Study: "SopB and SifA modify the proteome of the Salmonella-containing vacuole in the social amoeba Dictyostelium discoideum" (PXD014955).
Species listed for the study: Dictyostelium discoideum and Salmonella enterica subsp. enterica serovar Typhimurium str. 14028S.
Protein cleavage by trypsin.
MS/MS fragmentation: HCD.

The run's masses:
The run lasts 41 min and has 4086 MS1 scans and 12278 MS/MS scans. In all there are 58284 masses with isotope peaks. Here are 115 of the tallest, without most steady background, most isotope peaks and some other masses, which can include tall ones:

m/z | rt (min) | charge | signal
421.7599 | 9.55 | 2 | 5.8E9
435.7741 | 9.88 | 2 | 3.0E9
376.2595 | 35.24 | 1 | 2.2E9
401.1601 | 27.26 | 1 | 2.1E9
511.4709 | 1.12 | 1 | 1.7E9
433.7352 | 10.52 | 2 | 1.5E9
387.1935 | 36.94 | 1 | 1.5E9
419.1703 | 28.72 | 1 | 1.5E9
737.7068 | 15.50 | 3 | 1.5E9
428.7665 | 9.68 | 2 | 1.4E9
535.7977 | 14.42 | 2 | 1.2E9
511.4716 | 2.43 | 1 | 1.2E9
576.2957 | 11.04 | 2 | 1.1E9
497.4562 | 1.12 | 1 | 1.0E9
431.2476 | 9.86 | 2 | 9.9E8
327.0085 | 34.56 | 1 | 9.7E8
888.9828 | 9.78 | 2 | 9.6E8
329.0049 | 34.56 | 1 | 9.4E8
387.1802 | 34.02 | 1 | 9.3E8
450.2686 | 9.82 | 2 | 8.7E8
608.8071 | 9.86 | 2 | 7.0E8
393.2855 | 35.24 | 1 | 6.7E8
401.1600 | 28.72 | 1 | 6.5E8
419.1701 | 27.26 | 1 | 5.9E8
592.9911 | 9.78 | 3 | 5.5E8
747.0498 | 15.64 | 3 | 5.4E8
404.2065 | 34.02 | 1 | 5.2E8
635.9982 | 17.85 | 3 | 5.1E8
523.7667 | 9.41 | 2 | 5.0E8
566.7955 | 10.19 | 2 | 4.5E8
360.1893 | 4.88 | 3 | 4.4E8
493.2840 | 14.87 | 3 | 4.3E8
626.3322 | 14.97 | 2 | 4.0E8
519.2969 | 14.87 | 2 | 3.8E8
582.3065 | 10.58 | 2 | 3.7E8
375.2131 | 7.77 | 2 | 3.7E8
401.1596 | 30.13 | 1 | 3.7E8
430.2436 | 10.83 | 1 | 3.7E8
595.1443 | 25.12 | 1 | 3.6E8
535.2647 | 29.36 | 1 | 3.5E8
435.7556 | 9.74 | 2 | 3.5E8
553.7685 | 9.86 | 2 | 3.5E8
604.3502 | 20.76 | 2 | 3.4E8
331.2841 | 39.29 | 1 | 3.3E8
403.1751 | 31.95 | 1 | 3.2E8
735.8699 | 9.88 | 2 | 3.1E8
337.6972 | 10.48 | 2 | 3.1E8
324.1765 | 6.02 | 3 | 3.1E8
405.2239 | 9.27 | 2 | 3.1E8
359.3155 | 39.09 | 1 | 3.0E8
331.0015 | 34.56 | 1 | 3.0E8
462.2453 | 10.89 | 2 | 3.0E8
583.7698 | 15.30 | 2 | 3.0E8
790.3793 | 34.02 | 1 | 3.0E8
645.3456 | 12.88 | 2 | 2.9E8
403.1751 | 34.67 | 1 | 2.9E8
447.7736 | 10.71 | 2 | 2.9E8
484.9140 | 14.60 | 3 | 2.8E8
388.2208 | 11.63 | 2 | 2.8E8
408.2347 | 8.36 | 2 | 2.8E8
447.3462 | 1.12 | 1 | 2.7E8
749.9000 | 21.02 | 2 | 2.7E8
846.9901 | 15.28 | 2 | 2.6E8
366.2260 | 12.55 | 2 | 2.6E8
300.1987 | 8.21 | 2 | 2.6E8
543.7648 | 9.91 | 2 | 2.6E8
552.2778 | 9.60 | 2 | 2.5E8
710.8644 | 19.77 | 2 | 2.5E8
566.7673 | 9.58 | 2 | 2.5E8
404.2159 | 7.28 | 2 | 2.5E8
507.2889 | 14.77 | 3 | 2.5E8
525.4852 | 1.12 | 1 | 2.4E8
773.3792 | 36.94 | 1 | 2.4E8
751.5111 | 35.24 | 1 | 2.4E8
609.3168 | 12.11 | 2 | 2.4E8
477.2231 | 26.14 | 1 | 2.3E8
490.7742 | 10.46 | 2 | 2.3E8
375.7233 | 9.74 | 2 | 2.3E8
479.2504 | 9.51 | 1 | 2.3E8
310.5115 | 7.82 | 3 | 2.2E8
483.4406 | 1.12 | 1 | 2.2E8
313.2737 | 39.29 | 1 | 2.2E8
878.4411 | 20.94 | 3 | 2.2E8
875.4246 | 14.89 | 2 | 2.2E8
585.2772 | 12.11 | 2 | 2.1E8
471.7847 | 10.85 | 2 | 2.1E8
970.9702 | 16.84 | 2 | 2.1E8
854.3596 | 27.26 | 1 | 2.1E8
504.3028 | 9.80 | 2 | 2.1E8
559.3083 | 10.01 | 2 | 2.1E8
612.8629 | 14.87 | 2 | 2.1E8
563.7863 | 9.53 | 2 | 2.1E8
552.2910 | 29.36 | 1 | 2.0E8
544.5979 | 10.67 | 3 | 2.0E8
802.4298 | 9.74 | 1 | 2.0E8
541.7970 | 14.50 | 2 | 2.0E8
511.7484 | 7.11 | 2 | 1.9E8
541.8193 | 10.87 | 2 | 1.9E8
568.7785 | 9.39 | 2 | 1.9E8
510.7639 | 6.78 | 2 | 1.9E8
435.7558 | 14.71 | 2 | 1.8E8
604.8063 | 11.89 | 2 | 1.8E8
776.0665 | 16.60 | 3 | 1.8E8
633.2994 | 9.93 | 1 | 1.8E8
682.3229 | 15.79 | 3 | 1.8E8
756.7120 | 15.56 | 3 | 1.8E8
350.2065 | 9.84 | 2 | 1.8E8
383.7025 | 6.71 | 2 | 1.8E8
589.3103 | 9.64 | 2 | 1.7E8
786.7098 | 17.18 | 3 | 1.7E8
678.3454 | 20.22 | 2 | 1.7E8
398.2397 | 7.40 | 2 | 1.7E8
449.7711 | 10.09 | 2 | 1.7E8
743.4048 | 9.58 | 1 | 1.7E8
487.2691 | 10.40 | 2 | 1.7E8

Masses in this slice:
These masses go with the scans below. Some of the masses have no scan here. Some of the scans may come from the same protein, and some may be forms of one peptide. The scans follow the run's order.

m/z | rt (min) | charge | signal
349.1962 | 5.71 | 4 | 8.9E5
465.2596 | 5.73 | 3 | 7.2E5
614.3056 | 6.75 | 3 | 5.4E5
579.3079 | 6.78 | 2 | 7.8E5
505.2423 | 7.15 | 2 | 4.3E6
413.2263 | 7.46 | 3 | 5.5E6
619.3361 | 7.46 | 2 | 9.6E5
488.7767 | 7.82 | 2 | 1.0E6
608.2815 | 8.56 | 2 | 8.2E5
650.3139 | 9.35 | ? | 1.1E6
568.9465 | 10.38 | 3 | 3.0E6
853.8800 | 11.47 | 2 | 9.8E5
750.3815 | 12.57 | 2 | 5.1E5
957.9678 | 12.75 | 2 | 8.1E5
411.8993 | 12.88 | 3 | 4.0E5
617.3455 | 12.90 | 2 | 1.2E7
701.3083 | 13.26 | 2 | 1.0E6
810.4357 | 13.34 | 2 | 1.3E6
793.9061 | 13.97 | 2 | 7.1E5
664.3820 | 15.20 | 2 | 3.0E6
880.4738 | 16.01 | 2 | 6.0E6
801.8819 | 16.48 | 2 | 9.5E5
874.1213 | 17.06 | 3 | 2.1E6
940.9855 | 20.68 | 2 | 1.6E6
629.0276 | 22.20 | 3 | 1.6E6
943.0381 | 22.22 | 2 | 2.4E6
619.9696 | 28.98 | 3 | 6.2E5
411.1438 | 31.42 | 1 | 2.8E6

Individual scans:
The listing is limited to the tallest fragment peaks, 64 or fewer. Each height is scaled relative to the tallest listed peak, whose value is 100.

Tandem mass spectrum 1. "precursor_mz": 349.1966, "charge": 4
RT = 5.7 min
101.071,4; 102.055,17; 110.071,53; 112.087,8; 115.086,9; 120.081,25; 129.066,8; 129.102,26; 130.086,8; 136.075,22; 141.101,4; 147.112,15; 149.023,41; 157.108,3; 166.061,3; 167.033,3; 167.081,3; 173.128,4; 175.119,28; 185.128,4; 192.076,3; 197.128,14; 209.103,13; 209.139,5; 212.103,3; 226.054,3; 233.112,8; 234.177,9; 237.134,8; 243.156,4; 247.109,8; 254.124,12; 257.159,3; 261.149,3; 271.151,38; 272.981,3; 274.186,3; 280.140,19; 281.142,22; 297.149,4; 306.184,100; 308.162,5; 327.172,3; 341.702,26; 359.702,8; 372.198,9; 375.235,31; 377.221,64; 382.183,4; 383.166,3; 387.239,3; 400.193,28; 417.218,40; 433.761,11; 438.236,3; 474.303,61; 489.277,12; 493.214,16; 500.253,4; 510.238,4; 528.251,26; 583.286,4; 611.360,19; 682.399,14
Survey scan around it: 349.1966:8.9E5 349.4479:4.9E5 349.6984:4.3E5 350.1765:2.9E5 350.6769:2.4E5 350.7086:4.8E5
Labelled peaks: y1 = 175.119, y2 = 274.186, y3 = 375.235, y4 = 474.303, y5 = 611.360, y5^2+ = 306.184, y6 = 682.399, y6^2+ = 341.702, y7^2+ = 377.221, y8^2+ = 433.761, b2 = 271.151, b3 = 400.193, b4 = 528.251, y1-H2O = 157.108, y2-NH3 = 257.159, y9-NH3^2+ = 489.277, b2-NH3 = 254.124, b3-H2O = 382.183, b3-NH3 = 383.166, b4-H2O = 510.238, a2 = 243.156, a3 = 372.198, a4 = 500.253, int IA = 185.128, int AH = 209.103, int HV-CO = 209.139, int HV = 237.134, int AAH = 280.140, imm. Q = 101.071, imm. E = 102.055, imm. H = 110.071, imm. R-NH3 = 112.087
Match: RNEQIAAHVTVR, probability 0.99
Protein: Large ribosomal subunit protein uL5 (rpl11, P16168)

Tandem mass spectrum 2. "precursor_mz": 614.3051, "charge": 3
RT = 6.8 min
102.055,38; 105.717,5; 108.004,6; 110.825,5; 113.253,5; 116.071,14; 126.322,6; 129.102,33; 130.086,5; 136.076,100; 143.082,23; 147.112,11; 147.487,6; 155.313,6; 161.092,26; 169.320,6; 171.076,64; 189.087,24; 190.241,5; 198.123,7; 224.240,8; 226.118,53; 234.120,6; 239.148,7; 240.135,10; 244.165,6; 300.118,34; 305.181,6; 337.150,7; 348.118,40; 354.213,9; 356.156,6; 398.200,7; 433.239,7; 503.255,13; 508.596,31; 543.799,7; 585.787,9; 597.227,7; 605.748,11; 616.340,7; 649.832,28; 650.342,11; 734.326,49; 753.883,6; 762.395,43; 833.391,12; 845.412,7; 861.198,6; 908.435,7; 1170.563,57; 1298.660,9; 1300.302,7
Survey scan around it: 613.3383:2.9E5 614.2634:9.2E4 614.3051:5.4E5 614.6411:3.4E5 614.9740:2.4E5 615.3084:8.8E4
Labelled peaks: y1 = 147.112, y4 = 503.255, y5 = 616.340, y7 = 845.412, y10 = 1170.563, y10^2+ = 585.787, y11 = 1298.660, y11^2+ = 649.832, y13^2+ = 762.395, y13^3+ = 508.596, b2 = 189.087, y1-H2O = 129.102, y1-NH3 = 130.086, y13-NH3^2+ = 753.883, b2-H2O = 171.076, b3-H2O = 300.118, a2 = 161.092, int PQK = 354.213, imm. E = 102.055
Match: STEPQKPIDNDLNNQK, probability 0.99
Protein: phosphatidylserine decarboxylase (DDB_G0276503, C7FZZ8)

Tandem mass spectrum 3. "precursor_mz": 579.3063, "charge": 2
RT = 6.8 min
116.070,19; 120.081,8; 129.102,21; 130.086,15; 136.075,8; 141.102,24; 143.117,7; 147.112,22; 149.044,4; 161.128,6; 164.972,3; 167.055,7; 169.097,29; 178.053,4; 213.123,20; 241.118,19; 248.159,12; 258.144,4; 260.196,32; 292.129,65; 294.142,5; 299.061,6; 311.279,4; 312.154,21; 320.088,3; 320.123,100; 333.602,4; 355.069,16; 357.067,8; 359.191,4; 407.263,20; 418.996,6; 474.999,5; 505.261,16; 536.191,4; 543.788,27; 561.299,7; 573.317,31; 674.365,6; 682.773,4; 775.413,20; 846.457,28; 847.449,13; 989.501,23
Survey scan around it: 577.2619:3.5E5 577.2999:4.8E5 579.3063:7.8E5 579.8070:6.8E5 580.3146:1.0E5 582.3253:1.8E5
Labelled peaks: y1 = 147.112, y2 = 248.159, y5 = 573.317, y6 = 674.365, y7 = 775.413, y8 = 846.457, y9 = 989.501, y10^2+ = 543.788, b2 = 169.097, b3 = 312.154, y1-H2O = 129.102, y1-NH3 = 130.086, y3-H2O = 359.191, b3-H2O = 294.142, a2 = 141.102
Match: APE[+14.0157]ATTPVETK, probability 0.90
Protein: Large ribosomal subunit protein uL5 (rpl11, P16168)

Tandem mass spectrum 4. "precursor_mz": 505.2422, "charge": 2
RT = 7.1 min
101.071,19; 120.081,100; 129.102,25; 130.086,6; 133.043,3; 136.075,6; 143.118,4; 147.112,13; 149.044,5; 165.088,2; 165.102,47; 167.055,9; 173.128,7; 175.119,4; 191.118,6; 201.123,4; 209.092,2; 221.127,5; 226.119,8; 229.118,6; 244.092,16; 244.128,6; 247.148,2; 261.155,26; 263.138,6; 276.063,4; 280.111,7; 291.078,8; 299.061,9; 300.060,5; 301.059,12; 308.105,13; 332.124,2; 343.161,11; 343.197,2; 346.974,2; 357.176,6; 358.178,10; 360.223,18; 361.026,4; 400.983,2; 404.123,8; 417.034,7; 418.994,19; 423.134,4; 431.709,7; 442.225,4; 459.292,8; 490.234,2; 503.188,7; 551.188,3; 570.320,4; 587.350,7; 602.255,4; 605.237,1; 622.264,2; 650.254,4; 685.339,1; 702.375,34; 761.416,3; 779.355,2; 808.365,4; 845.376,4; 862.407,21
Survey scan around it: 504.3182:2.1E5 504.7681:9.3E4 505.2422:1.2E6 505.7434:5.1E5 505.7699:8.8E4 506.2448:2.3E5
Labelled peaks: y1 = 147.112, y2 = 261.155, y3 = 360.223, y4 = 459.292, y5 = 587.350, y6 = 702.375, y7 = 862.407, y7^2+ = 431.709, b2 = 308.105, b3 = 423.134, b4 = 551.188, b5 = 650.254, y1-H2O = 129.102, y1-NH3 = 130.086, y2-NH3 = 244.128, y3-NH3 = 343.197, y5-NH3 = 570.320, a2 = 280.111, a5 = 622.264, int DQ = 244.092, int C[+57.0215]D = 276.063, int DQV = 343.161, int C[+57.0215]DQ = 404.123, int C[+57.0215]DQV = 503.188, imm. Q = 101.071, imm. F = 120.081, imm. C(cam) = 133.043
Match: FC[+57.0215]DQVVNK, probability 0.99
Protein: Uncharacterized transmembrane protein DDB_G0281067 (DDB_G0281067, Q54UI0)

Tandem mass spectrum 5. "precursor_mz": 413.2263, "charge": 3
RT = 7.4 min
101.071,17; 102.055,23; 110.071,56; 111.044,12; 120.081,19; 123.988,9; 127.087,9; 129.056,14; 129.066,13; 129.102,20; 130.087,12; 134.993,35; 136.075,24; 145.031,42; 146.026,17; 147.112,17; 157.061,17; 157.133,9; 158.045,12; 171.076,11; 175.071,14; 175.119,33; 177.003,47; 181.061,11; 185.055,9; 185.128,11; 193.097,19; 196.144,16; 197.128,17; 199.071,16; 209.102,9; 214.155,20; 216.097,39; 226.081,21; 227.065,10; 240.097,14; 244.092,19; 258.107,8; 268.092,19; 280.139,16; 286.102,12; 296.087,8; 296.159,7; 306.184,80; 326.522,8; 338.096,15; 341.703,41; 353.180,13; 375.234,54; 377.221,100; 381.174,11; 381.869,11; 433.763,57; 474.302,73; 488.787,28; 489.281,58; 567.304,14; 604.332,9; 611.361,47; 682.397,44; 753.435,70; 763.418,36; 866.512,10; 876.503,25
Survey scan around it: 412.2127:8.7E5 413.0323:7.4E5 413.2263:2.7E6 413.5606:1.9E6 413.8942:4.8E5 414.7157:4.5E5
Compared with scan 1, this peptide measures about 156.10 Da lighter. Shared peaks include that scan's y3, y4, y5, y5^2+, y6, y6^2+, y7^2+ and y8^2+. Moved by the same mass: scan 1's b3 to 244.092 (b2 here).
Labelled peaks: y1 = 175.119, y3 = 375.234, y4 = 474.302, y5 = 611.361, y5^2+ = 306.184, y6 = 682.397, y6^2+ = 341.703, y7 = 753.435, y7^2+ = 377.221, y8 = 866.512, y8^2+ = 433.763, b2 = 244.092, y9-H2O^2+ = 488.787, y9-NH3^2+ = 489.281, b2-H2O = 226.081, b2-NH3 = 227.065, a2 = 216.097, int IA-CO = 157.133, int IA = 185.128, int AH = 209.102, int EQ-H2O = 240.097, int EQ = 258.107, int AAH = 280.139, imm. Q = 101.071, imm. E = 102.055, imm. H = 110.071
Match: NEQIAAHVTVR, probability 0.99
Protein: Large ribosomal subunit protein uL5 (rpl11, P16168)

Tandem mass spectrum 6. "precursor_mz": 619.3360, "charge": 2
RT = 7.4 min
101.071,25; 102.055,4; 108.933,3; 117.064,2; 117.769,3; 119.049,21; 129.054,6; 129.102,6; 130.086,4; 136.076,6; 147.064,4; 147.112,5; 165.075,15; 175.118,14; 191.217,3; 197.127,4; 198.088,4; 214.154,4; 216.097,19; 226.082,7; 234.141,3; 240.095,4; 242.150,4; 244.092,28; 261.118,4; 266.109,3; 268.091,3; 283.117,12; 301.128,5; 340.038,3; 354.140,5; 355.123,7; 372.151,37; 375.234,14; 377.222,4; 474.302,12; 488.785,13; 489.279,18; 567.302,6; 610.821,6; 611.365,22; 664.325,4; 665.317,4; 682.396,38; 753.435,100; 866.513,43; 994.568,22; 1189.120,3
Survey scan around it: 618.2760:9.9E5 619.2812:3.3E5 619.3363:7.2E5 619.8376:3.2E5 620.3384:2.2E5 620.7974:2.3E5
Same neutral mass as scan 5, at another charge and at about the same time. Recurring here: that scan's y1, y3, y4, y5, y6, y7, y7^2+ and y8.
Labelled peaks: y1 = 175.118, y3 = 375.234, y4 = 474.302, y5 = 611.365, y6 = 682.396, y7 = 753.435, y7^2+ = 377.222, y8 = 866.513, y9 = 994.568, b2 = 244.092, b3 = 372.151, y9-H2O^2+ = 488.785, y9-NH3^2+ = 489.279, b2-H2O = 226.082, b3-H2O = 354.140, b3-NH3 = 355.123, a2 = 216.097, prec-NH3^2+ = 610.821, int QI-CO = 214.154, int QI = 242.150, imm. Q = 101.071, imm. E = 102.055
Match: NEQIAAHVTVR, probability 0.99
Protein: Large ribosomal subunit protein uL5 (rpl11, P16168)

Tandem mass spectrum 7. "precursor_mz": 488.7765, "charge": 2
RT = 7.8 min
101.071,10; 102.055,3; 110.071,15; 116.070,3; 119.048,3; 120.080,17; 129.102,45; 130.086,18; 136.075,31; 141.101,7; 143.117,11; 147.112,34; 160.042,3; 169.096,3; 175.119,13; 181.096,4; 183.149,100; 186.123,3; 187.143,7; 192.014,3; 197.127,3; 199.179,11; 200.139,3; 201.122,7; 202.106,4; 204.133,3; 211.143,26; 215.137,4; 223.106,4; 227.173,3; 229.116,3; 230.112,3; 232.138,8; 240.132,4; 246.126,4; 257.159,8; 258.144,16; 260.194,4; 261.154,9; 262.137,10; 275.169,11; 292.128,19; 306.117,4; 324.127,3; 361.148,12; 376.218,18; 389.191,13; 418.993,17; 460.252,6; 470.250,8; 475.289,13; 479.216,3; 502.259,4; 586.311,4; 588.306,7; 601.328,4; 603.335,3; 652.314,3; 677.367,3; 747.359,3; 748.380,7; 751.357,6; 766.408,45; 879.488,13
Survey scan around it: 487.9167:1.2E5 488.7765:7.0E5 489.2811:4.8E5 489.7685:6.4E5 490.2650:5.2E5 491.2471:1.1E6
Labelled peaks: y1 = 147.112, y2 = 275.169, y3 = 376.218, y4 = 475.289, y5 = 603.335, y6 = 766.408, y7 = 879.488, b2 = 211.143, b4 = 502.259, b5 = 601.328, y1-H2O = 129.102, y1-NH3 = 130.086, y2-H2O = 257.159, y2-NH3 = 258.144, y5-NH3 = 586.311, a2 = 183.149, int VT = 201.122, int TQ = 230.112, int YQ = 292.128, imm. Q = 101.071, imm. Y = 136.075
Match: PIYQVTQK, probability 0.99
Protein: Uncharacterized transmembrane protein DDB_G0281067 (DDB_G0281067, Q54UI0)

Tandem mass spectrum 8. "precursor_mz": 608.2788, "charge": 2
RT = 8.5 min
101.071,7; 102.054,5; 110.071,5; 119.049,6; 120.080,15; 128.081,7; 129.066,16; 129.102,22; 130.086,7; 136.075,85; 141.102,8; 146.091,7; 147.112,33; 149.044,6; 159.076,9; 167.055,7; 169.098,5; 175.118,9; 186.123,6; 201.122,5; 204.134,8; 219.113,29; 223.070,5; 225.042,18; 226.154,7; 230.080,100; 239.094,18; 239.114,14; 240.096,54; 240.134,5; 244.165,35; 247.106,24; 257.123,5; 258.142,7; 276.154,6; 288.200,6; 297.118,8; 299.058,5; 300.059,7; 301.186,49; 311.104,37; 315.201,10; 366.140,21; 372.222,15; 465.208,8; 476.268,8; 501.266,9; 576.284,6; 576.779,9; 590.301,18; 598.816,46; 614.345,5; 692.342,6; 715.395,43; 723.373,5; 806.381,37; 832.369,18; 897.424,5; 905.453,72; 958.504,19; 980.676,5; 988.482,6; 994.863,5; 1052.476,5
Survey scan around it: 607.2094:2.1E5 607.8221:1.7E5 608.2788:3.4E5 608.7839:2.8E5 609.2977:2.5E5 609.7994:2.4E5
Labelled peaks: y1 = 147.112, y2 = 276.154, y4 = 476.268, y6 = 692.342, y7 = 806.381, y8 = 905.453, y9 = 1052.476, b2 = 311.104, y1-H2O = 129.102, y1-NH3 = 130.086, y2-H2O = 258.142, y9-CH4SO = 988.482, b2-CH4SO = 247.106, imm. E = 102.054, imm. Y = 136.075
Match: YM[+15.9949]VNSESIEK, probability 0.90
Protein: Putative D-lactate dehydrogenase (ldhA, Q54UF7)

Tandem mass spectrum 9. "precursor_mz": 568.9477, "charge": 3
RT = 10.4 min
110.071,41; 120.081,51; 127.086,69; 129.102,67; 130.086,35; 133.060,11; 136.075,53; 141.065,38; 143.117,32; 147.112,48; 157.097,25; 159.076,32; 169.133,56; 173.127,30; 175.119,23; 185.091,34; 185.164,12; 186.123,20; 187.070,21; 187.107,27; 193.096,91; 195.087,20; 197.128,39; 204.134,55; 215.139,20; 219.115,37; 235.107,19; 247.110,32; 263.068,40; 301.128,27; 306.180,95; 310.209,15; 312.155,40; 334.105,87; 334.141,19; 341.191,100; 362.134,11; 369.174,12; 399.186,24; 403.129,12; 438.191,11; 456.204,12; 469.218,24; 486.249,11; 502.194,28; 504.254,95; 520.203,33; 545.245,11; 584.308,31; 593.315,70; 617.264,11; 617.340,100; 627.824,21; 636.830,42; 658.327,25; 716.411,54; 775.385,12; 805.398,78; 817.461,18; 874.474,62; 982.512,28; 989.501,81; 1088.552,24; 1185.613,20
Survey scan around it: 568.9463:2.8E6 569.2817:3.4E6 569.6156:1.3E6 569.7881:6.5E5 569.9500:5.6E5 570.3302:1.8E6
Labelled peaks: y1 = 147.112, y2 = 204.134, y3 = 341.191, y4 = 504.254, y5 = 617.340, y6 = 716.411, y7 = 817.461, y8 = 874.474, y9 = 989.501, y11 = 1185.613, y11^2+ = 593.315, y12^2+ = 636.830, b2 = 187.070, b3 = 334.105, b5 = 520.203, b6 = 617.264, y1-H2O = 129.102, y1-NH3 = 130.086, y2-H2O = 186.123, y2-NH3 = 187.107, y9-H2O^2+ = 486.249, y11-H2O^2+ = 584.308, y12-H2O^2+ = 627.824, b4-CH4SO = 369.174, b5-CH4SO = 456.204, b5-H2O = 502.194, a2 = 159.076, int SP-CO = 157.097, int PV-CO = 169.133, int SP = 185.091, int HG = 195.087, int PV = 197.128, int M[+15.9949]V-CO = 219.115, int M[+15.9949]V = 247.110, int DM[+15.9949] = 263.068, int YH = 301.128, int PVD = 312.155, int M[+15.9949]VS = 334.141, int DM[+15.9949]V = 362.134, int SPVD = 399.186, imm. H = 110.071, imm. Y = 136.075
Match: ADM[+15.9949]VSPVDGTVIYHGK, probability 0.99
Protein: phosphatidylserine decarboxylase (DDB_G0276503, C7FZZ8)

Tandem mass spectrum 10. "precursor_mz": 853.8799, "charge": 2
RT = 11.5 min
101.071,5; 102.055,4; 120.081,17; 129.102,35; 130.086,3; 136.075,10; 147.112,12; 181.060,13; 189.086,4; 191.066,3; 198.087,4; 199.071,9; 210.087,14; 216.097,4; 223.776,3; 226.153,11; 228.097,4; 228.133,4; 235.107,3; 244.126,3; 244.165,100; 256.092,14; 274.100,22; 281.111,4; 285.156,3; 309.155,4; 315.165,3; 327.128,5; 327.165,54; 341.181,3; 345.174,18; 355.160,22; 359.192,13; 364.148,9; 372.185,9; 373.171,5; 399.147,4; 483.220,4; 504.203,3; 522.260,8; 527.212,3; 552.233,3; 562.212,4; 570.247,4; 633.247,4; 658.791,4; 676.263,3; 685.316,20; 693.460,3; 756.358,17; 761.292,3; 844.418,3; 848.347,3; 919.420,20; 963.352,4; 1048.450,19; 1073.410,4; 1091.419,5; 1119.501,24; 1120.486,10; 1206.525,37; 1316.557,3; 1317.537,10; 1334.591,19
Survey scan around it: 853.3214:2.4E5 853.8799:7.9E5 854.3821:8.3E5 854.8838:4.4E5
Labelled peaks: y1 = 147.112, y2 = 244.165, y3 = 359.192, y4 = 522.260, y5 = 685.316, y6 = 756.358, y7 = 919.420, y8 = 1048.450, y9 = 1119.501, y10 = 1206.525, y11 = 1334.591, b3 = 274.100, b4 = 373.171, y1-H2O = 129.102, y1-NH3 = 130.086, y2-H2O = 226.153, y3-H2O = 341.181, y11-H2O = 1316.557, y11-NH3 = 1317.537, y11-H2O^2+ = 658.791, b2-H2O = 199.071, b3-H2O = 256.092, b4-H2O = 355.160, b5-H2O = 483.220, b6-H2O = 570.247, a1 = 102.055, a2 = 189.086, a4 = 345.174, int QS-H2O = 198.087, int QS = 216.097, int VQ = 228.133, int YA = 235.107, int SGV = 244.126, int GVQ = 285.156, int VQS = 315.165, int AEY = 364.148, int SGVQ = 372.185, int EYAY = 527.212, imm. Q = 101.071, imm. Y = 136.075
Match: ESGVQSAEYAYYDPK, probability 0.99
Protein: Aspartate aminotransferase, cytoplasmic (aatB, Q54SF7)

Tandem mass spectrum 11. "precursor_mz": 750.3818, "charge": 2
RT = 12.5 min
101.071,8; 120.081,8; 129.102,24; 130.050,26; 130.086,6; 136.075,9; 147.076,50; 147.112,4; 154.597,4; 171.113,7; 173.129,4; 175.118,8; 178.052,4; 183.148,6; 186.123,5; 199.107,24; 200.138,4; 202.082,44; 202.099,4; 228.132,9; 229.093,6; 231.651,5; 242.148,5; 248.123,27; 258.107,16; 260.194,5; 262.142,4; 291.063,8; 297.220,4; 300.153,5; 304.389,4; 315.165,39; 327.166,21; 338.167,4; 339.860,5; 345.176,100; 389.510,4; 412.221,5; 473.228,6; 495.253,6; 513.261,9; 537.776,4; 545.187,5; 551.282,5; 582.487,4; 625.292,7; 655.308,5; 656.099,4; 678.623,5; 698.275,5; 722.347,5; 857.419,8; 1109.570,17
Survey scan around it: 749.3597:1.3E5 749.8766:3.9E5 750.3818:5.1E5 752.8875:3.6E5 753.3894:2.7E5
Labelled peaks: y1 = 147.076, y2 = 248.123, y3 = 345.176, y4 = 473.228, b2 = 202.082, b3 = 315.165, y1-NH3 = 130.050, y3-H2O = 327.166, b6-NH3 = 625.292, b7-NH3 = 722.347, int PT-CO = 171.113, int PT = 199.107, int NL-CO = 200.138, int NL = 228.132, int NN = 229.093, int NPIS = 412.221, imm. Q = 101.071
Match: SNLVNNPISSQPTQ picked at isotope +1, probability 0.99
Protein: Putative D-lactate dehydrogenase (ldhA, Q54UF7)

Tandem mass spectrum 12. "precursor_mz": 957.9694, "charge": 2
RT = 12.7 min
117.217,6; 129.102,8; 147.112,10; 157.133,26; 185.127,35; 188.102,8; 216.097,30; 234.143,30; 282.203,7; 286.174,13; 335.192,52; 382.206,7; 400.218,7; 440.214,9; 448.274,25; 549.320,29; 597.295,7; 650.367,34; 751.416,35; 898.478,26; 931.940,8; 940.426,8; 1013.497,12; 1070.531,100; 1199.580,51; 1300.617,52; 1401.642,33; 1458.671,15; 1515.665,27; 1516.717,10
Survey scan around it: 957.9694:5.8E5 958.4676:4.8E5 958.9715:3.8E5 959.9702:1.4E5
Labelled peaks: y1 = 147.112, y2 = 234.143, y3 = 335.192, y4 = 448.274, y5 = 549.320, y6 = 650.367, y7 = 751.416, y8 = 898.478, y9 = 1013.497, y10 = 1070.531, y11 = 1199.580, y12 = 1300.617, y14 = 1458.671, b2 = 185.127, b3 = 286.174, b4 = 400.218, y1-H2O = 129.102, b4-H2O = 382.206, b5-NH3 = 440.214, b7-H2O = 597.295, a2 = 157.133, int TN-CO = 188.102, int TN = 216.097
Match: LATNGGTTEGDFTTTLTSK, probability 0.99
Protein: Uncharacterized transmembrane protein DDB_G0281067 (DDB_G0281067, Q54UI0)

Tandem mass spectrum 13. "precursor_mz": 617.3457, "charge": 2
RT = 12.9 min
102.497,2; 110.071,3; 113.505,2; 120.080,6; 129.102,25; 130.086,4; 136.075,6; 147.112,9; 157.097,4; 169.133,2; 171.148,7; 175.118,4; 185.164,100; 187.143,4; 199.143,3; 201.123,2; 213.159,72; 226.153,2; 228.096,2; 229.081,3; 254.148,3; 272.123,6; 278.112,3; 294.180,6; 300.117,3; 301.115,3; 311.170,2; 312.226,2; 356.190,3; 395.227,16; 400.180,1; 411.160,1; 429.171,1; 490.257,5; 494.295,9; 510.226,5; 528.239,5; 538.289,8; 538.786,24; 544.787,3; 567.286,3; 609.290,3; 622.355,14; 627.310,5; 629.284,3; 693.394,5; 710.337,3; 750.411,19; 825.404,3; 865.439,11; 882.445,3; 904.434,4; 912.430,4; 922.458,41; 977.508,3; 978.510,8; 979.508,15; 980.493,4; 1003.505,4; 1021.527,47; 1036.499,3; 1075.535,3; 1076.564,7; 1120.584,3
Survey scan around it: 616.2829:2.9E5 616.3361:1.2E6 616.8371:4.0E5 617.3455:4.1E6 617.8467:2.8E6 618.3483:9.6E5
Labelled peaks: y1 = 147.112, y2 = 294.180, y3 = 395.227, y4 = 494.295, y6 = 622.355, y7 = 693.394, y8 = 750.411, y9 = 865.439, y10 = 922.458, y11 = 1021.527, b2 = 213.159, b3 = 312.226, y1-H2O = 129.102, y1-NH3 = 130.086, a2 = 185.164, int VG = 157.097, int VV-CO = 171.148, int VV = 199.143, int VT = 201.123, int VGD = 272.123, int GDGA = 301.115, imm. F = 120.080
Match: IVVGDGAGAVTFK, probability 0.99
Protein: Uncharacterized transmembrane protein DDB_G0281067 (DDB_G0281067, Q54UI0)

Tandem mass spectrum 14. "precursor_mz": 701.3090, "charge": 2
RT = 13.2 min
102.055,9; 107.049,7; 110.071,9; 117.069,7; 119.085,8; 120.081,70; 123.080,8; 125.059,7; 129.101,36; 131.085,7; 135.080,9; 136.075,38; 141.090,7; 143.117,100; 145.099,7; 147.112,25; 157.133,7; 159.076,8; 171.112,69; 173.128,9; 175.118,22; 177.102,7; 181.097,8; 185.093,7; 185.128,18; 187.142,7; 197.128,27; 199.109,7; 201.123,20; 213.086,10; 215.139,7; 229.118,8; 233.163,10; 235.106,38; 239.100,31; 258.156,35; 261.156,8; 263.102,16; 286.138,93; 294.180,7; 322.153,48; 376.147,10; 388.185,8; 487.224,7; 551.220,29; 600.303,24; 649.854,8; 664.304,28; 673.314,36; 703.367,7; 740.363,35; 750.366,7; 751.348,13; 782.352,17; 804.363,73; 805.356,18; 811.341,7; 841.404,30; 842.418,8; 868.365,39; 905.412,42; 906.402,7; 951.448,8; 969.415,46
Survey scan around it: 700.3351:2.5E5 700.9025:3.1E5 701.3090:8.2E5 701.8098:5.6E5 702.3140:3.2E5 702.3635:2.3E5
Labelled peaks: y1 = 175.118, y2 = 322.153, y4 = 551.220, y5 = 664.304, y6 = 811.341, y7 = 868.365, y8 = 969.415, b2 = 171.112, b3 = 286.138, y2-CH4SO = 258.156, y4-CH4SO = 487.224, y5-CH4SO = 600.303, y7-CH4SO = 804.363, y8-CH4SO = 905.412, a2 = 143.117, imm. F = 120.081
Match: GLDFTGM[+15.9949]INDM[+15.9949]R, probability 0.99
Protein: Aspartate aminotransferase, cytoplasmic (aatB, Q54SF7)

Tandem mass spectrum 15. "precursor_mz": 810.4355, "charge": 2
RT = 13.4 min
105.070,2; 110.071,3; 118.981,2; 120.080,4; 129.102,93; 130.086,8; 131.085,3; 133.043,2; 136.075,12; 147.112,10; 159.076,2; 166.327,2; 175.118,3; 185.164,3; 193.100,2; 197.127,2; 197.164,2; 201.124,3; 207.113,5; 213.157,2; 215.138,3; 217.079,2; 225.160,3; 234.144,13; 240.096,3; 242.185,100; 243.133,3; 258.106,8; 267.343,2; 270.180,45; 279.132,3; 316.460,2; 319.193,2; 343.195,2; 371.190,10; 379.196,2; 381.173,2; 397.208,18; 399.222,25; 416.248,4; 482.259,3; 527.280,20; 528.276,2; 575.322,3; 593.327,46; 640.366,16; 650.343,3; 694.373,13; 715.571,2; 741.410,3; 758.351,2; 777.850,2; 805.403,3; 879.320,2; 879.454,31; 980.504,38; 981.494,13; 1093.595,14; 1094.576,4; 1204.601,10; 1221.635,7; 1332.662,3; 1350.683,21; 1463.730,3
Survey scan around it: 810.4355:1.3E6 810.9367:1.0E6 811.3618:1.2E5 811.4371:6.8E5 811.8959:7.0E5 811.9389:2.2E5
Labelled peaks: y1 = 147.112, y2 = 234.144, y3 = 397.208, y5 = 593.327, y6 = 694.373, y8 = 879.454, y9 = 980.504, y10 = 1093.595, y11 = 1221.635, y12 = 1350.683, b2 = 270.180, b3 = 399.222, b4 = 527.280, b5 = 640.366, b6 = 741.410, y1-NH3 = 130.086, y3-H2O = 379.196, y5-H2O = 575.322, y7-NH3 = 805.403, y12-H2O = 1332.662, a1 = 129.102, a2 = 242.185, int TG = 159.076, int PV = 197.127, int LT = 215.138, int EQ-H2O = 240.096, int LE = 243.133, int EQ = 258.106, int QLT = 343.195, int LEQ = 371.190, imm. Y = 136.075
Match: [+57.0215]-VLEQLTGQTPVYSK, probability 0.70 or anything else, probability 0.30
Protein: Large ribosomal subunit protein uL5 (rpl11, P16168), if the peptide is right

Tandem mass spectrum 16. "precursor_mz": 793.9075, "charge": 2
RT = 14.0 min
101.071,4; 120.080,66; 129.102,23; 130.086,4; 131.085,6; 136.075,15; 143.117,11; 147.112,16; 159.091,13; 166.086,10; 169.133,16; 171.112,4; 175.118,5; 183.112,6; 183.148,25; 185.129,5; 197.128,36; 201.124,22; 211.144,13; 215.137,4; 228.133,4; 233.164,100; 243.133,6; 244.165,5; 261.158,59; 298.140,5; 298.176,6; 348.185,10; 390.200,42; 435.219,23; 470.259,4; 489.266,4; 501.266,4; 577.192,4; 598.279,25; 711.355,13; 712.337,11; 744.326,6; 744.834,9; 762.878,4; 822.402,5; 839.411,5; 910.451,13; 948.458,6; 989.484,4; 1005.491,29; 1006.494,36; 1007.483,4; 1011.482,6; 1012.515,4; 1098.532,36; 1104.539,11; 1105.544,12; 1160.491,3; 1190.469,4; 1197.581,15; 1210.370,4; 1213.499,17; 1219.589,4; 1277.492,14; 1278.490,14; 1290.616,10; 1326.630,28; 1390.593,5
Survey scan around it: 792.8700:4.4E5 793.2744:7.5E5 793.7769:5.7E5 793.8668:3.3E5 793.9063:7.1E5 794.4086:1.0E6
Labelled peaks: y1 = 147.112, y3 = 348.185, y4 = 435.219, y5 = 598.279, y6 = 711.355, y7 = 839.411, y8 = 910.451, y9 = 1011.482, y10 = 1098.532, y11 = 1197.581, y12 = 1326.630, b2 = 261.158, b3 = 390.200, b4 = 489.266, y1-H2O = 129.102, y1-NH3 = 130.086, y7-NH3 = 822.402, a2 = 233.164, int IE-CO = 215.137, int IE = 243.133, imm. Q = 101.071, imm. F = 120.080, imm. Y = 136.075
Match: FIEVSTAQIYSSNK, probability 0.95
Protein: NAD-dependent epimerase/dehydratase family protein (DDB_G0276473, Q86HU8)

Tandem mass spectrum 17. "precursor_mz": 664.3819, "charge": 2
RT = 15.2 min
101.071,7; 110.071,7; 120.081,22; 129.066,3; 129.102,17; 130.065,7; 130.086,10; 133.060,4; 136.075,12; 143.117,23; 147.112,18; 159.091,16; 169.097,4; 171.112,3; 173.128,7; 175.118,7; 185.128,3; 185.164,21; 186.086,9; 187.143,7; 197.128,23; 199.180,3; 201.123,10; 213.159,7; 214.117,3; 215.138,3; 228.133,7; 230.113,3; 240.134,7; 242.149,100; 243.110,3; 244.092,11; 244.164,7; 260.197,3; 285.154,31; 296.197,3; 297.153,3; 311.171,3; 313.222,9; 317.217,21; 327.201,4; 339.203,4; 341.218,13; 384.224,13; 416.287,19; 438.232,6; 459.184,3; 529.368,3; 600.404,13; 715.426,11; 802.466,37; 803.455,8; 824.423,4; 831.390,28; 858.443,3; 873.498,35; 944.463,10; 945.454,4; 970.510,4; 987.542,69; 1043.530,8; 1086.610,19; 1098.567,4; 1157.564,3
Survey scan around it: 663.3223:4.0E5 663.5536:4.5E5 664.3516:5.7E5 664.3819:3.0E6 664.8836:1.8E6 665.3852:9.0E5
Labelled peaks: y1 = 147.112, y2 = 260.197, y3 = 317.217, y4 = 416.287, y5 = 529.368, y6 = 600.404, y7 = 715.426, y8 = 802.466, y9 = 873.498, y10 = 987.542, y11 = 1086.610, b2 = 129.066, b3 = 242.149, b4 = 341.218, y1-H2O = 129.102, y1-NH3 = 130.086, y10-NH3 = 970.510, b5-NH3 = 438.232, a2 = 101.071, a4 = 313.222, int GL-CO = 143.117, int GL = 171.112, int AL = 185.128, int LV-CO = 185.164, int NA = 186.086, int LV = 213.159, int VN = 214.117, int VNA = 285.154, int LVN = 327.201
Match: GALVNASDAIVGLK, probability 0.99
Protein: Putative D-lactate dehydrogenase (ldhA, Q54UF7)

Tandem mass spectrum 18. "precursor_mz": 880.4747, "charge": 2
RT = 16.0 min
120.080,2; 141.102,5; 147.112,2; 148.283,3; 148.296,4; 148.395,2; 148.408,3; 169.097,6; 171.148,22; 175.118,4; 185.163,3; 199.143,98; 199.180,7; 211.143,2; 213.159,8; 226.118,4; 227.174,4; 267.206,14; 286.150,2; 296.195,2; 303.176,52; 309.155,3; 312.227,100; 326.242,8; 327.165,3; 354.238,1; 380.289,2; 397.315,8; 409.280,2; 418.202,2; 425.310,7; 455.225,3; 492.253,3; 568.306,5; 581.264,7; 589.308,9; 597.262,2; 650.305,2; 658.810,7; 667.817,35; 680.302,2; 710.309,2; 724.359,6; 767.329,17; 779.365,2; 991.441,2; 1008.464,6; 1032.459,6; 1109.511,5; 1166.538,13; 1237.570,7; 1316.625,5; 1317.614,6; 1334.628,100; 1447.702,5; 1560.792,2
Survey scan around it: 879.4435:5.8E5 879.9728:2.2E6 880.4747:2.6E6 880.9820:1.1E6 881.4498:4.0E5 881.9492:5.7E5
Labelled peaks: y1 = 175.118, y2 = 303.176, y3 = 418.202, y4 = 581.264, y5 = 710.309, y6 = 767.329, y8 = 1008.464, y9 = 1109.511, y10 = 1166.538, y11 = 1237.570, y12 = 1334.628, y12^2+ = 667.817, y13 = 1447.702, y13^2+ = 724.359, y14 = 1560.792, b2 = 199.143, b3 = 312.227, b4 = 425.310, y2-NH3 = 286.150, y8-NH3 = 991.441, y12-H2O = 1316.625, y12-H2O^2+ = 658.810, a2 = 171.148, a4 = 397.315, int PA-CO = 141.102, int PA = 169.097, int VL-CO = 185.163, int LL-CO = 199.180, int LP = 211.143, int VL = 213.159, int PAG = 226.118, int LL = 227.174, int VLL = 326.242, int PAGT = 327.165, int PAGTQ = 455.225, int PAGTQL = 568.306
Match: VVLLPAGTQLGEYDQR picked at isotope +1, probability 0.99
Protein: Uncharacterized transmembrane protein DDB_G0281067 (DDB_G0281067, Q54UI0)

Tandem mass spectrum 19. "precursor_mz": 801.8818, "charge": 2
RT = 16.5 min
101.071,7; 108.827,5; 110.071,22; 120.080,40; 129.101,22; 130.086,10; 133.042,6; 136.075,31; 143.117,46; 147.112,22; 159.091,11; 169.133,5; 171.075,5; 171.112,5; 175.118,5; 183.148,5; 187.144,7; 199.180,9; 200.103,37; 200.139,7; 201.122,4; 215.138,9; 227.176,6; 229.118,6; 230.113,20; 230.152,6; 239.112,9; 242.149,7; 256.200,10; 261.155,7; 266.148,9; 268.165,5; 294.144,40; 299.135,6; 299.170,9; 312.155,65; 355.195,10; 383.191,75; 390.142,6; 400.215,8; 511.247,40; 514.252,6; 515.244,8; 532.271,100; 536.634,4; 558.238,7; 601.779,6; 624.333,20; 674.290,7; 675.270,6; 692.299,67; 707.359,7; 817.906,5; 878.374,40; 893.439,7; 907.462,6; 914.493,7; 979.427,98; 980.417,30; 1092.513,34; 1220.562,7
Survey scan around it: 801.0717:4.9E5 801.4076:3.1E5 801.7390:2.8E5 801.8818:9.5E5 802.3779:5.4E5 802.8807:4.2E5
Labelled peaks: y1 = 147.112, y5 = 532.271, y6 = 692.299, y7 = 878.374, y8 = 979.427, y9 = 1092.513, y10 = 1220.562, b3 = 312.155, b4 = 383.191, b5 = 511.247, b6 = 624.333, y1-H2O = 129.101, y1-NH3 = 130.086, y5-H2O = 514.252, y5-NH3 = 515.244, y6-H2O = 674.290, y6-NH3 = 675.270, y10-H2O^2+ = 601.779, b3-H2O = 294.144, b7-H2O = 707.359, b8-H2O = 893.439, a4 = 355.195, int VA-CO = 143.117, int VA = 171.112, int IT-CO = 187.144, int AQ = 200.103, int TV = 201.122, int IT = 215.138, int QI = 242.149, int PNS = 299.135, int VAQ = 299.170, int TVAQ = 400.215, imm. Q = 101.071, imm. C(cam) = 133.042, imm. W = 159.091
Match: [-17.0265]-QTVAQITWC[+57.0215]PNSSK, probability 0.99
Protein: Uncharacterized transmembrane protein DDB_G0281067 (DDB_G0281067, Q54UI0)

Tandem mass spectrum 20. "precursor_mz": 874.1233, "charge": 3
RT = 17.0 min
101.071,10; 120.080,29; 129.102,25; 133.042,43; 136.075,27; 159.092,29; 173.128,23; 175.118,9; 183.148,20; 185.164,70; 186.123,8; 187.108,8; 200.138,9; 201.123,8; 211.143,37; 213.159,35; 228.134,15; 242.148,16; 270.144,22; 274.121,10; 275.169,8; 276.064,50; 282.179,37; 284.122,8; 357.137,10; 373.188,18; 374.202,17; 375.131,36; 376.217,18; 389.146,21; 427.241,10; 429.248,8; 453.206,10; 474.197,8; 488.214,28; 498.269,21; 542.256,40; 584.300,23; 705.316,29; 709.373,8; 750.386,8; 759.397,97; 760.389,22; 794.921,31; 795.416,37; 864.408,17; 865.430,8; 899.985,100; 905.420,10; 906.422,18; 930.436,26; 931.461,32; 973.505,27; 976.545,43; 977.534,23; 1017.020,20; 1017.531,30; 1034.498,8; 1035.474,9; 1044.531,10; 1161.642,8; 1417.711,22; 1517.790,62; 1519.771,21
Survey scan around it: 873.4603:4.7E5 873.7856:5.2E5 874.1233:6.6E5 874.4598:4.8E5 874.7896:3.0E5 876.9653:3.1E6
Labelled peaks: y2 = 275.169, y3 = 376.217, y8 = 976.545, y10 = 1161.642, y14 = 1517.790, y14^2+ = 759.397, y15^2+ = 794.921, y17^2+ = 899.985, y18^2+ = 973.505, y19^2+ = 1017.020, b2 = 213.159, b3 = 373.188, b4 = 488.214, y1-H2O = 129.102, y14-H2O^2+ = 750.386, a2 = 185.164, int VT-CO = 173.128, int PL-CO = 183.148, int GK = 186.123, int VS = 187.108, int QV-CO = 200.138, int VT = 201.123, int PL = 211.143, int QV = 228.134, int LC[+57.0215] = 274.121, int C[+57.0215]D = 276.064, int PLA = 282.179, int PGSD = 357.137, int PIY = 374.202, int C[+57.0215]DV = 375.131, int LC[+57.0215]D = 389.146, int FPLA = 429.248, int PGSDGK = 542.256, imm. Q = 101.071, imm. F = 120.080, imm. C(cam) = 133.042, imm. Y = 136.075, y15^2+ iso1 = 795.416, y19^2+ iso1 = 1017.531
Match: VLC[+57.0215]DVSFPLAPGSDGKPIYQVTQK picked at isotope +1, probability 0.99
Protein: Uncharacterized transmembrane protein DDB_G0281067 (DDB_G0281067, Q54UI0)

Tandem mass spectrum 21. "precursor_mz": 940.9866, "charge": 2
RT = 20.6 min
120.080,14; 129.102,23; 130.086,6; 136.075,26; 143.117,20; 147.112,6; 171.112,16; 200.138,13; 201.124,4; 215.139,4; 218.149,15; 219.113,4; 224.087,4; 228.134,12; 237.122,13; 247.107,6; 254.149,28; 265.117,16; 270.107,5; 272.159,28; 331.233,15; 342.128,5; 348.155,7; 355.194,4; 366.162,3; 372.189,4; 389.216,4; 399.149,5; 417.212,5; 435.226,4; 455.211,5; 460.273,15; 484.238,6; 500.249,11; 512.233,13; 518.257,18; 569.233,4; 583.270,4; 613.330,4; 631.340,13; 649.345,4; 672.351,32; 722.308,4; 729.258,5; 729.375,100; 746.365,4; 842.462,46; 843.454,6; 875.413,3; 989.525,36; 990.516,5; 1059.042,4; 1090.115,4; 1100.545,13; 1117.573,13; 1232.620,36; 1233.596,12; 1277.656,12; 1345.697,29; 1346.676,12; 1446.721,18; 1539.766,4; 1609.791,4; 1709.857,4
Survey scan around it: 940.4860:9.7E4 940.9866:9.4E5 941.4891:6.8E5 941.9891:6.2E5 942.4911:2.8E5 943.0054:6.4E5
Labelled peaks: y1 = 147.112, y2 = 218.149, y3 = 331.233, y4 = 460.273, y6 = 672.351, y7 = 729.375, y8 = 842.462, y9 = 989.525, y10 = 1117.573, y11 = 1232.620, y12 = 1345.697, y13 = 1446.721, y14 = 1609.791, b2 = 171.112, b3 = 272.159, b4 = 435.226, b6 = 649.345, y1-H2O = 129.102, y1-NH3 = 130.086, y2-H2O = 200.138, y2-NH3 = 201.124, y10-NH3 = 1100.545, b3-H2O = 254.149, b4-H2O = 417.212, b5-H2O = 518.257, b6-H2O = 631.340, b7-H2O = 746.365, b8-NH3 = 875.413, a2 = 143.117, int LT = 215.139, int TY-CO = 237.122, int TY-H2O = 247.107, int TY = 265.117, int GPD = 270.107, int PDE = 342.128, int TYT-H2O = 348.155, int TYT = 366.162, int QFL = 389.216, int GPDE = 399.149, int PDEI = 455.211, imm. F = 120.080, imm. Y = 136.075
Match: GLTYTLDQFLGPDEIAK, probability 0.99
Protein: phosphatidylserine decarboxylase (DDB_G0276503, C7FZZ8)

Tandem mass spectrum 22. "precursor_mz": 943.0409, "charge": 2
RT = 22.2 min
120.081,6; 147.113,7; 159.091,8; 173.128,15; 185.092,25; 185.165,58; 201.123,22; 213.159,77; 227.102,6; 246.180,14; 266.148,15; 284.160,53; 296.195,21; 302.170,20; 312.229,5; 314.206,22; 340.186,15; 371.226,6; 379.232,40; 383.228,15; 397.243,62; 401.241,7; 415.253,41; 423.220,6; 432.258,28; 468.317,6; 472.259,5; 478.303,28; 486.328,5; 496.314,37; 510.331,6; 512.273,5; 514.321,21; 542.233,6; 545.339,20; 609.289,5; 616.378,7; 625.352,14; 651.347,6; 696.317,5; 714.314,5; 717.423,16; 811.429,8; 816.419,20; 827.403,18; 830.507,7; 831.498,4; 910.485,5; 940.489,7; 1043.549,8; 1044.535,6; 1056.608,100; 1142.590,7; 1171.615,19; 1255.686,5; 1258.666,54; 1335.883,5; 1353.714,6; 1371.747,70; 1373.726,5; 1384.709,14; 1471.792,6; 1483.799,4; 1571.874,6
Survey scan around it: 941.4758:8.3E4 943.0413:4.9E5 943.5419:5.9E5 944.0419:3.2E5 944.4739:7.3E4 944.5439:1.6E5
Labelled peaks: y1 = 147.113, y2 = 246.180, y3 = 432.258, y4 = 545.339, y5 = 616.378, y6 = 717.423, y7 = 830.507, y9 = 1056.608, y10 = 1171.615, y11 = 1258.666, y12 = 1371.747, y14 = 1571.874, b2 = 213.159, b3 = 314.206, b4 = 415.253, b5 = 514.321, b3-H2O = 296.195, b4-H2O = 397.243, b5-H2O = 496.314, a2 = 185.165, a5 = 486.328, int VT-CO = 173.128, int VT = 201.123, int PE = 227.102, int VTT-H2O = 284.160, int VTT = 302.170, int PEL = 340.186, int PELTA = 512.273, int PELTAL = 625.352, imm. W = 159.091
Match: LVTTVLSDPELTALWVK, probability 0.99
Protein: Aspartate aminotransferase, cytoplasmic (aatB, Q54SF7)

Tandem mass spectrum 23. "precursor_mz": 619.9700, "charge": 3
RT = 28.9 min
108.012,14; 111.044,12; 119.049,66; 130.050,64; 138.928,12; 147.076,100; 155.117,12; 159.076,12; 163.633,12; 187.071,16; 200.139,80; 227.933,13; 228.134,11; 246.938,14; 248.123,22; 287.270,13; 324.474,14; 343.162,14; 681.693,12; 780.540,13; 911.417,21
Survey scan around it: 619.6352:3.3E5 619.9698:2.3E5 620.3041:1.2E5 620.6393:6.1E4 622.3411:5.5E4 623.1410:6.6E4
Labelled peaks: y1 = 147.076, y2 = 248.123, b2 = 228.134, b3 = 343.162, y1-NH3 = 130.050, a2 = 200.139, int AD-CO = 159.076, int AD = 187.071
Match: NIDYFADAILDAVTSTQ picked at isotope +1, probability 0.80 or anything else, probability 0.20
Protein: Aspartate aminotransferase, cytoplasmic (aatB, Q54SF7), if the peptide is right

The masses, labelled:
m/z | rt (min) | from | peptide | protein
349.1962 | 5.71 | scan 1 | RNEQIAAHVTVR | rpl11
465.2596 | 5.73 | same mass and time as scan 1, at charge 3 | RNEQIAAHVTVR | rpl11
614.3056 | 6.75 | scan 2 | STEPQKPIDNDLNNQK | phosphatidylserine decarboxylase (C7FZZ8)
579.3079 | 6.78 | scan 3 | APE[+14.0157]ATTPVETK | rpl11
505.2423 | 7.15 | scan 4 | FC[+57.0215]DQVVNK | DDB_G0281067
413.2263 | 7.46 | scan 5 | NEQIAAHVTVR | rpl11
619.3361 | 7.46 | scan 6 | NEQIAAHVTVR | rpl11
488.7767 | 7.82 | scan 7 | PIYQVTQK | DDB_G0281067
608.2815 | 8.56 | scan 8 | YM[+15.9949]VNSESIEK | ldhA
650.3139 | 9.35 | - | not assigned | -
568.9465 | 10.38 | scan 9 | ADM[+15.9949]VSPVDGTVIYHGK | phosphatidylserine decarboxylase (C7FZZ8)
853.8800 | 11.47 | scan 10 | ESGVQSAEYAYYDPK | aatB
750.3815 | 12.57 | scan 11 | SNLVNNPISSQPTQ picked at isotope +1 | ldhA
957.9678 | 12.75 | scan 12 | LATNGGTTEGDFTTTLTSK | DDB_G0281067
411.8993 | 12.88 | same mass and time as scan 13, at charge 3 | IVVGDGAGAVTFK | DDB_G0281067
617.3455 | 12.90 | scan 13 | IVVGDGAGAVTFK | DDB_G0281067
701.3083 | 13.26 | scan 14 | GLDFTGM[+15.9949]INDM[+15.9949]R | aatB
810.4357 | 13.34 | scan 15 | [+57.0215]-VLEQLTGQTPVYSK (uncertain) | rpl11, if the peptide is right
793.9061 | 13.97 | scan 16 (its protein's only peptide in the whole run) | FIEVSTAQIYSSNK | NAD-dependent epimerase/dehydratase family protein (Q86HU8) (rests on one peptide)
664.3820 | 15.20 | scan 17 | GALVNASDAIVGLK | ldhA
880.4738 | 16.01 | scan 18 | VVLLPAGTQLGEYDQR picked at isotope +1 | DDB_G0281067
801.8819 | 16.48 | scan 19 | [-17.0265]-QTVAQITWC[+57.0215]PNSSK | DDB_G0281067
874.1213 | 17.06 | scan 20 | VLC[+57.0215]DVSFPLAPGSDGKPIYQVTQK picked at isotope +1 | DDB_G0281067
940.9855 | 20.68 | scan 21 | GLTYTLDQFLGPDEIAK | phosphatidylserine decarboxylase (C7FZZ8)
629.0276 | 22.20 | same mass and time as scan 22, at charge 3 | LVTTVLSDPELTALWVK | aatB
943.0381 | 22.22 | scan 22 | LVTTVLSDPELTALWVK | aatB
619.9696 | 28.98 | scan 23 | NIDYFADAILDAVTSTQ picked at isotope +1 (uncertain) | aatB, if the peptide is right
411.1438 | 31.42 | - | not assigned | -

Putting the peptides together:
- Scans 1, 3, 5 and 6: 3 peptides of Large ribosomal subunit protein uL5 (rpl11, P16168). These scans cover residues 17-27 and 87-98 of its 202 residues. Scan 15 may belong here too.
- Scans 2, 9 and 21: 3 peptides of phosphatidylserine decarboxylase (DDB_G0276503, C7FZZ8). These scans cover residues 40-55, 192-207 and 219-235 of its 399 residues.
- Scans 4, 7, 12, 13, 18, 19 and 20: 7 peptides of Uncharacterized transmembrane protein DDB_G0281067 (DDB_G0281067, Q54UI0). These scans cover residues 46-59, 67-98, 176-199 and 228-251 of its 300 residues.
- Scans 8, 11 and 17: 3 peptides of Putative D-lactate dehydrogenase (ldhA, Q54UF7). These scans cover residues 214-223, 236-249 and 327-340 of its 340 residues.
- Scans 10, 14 and 22: 3 peptides of Aspartate aminotransferase, cytoplasmic (aatB, Q54SF7). These scans cover residues 176-190, 193-204 and 331-347 of its 438 residues. Scan 23 may belong here too.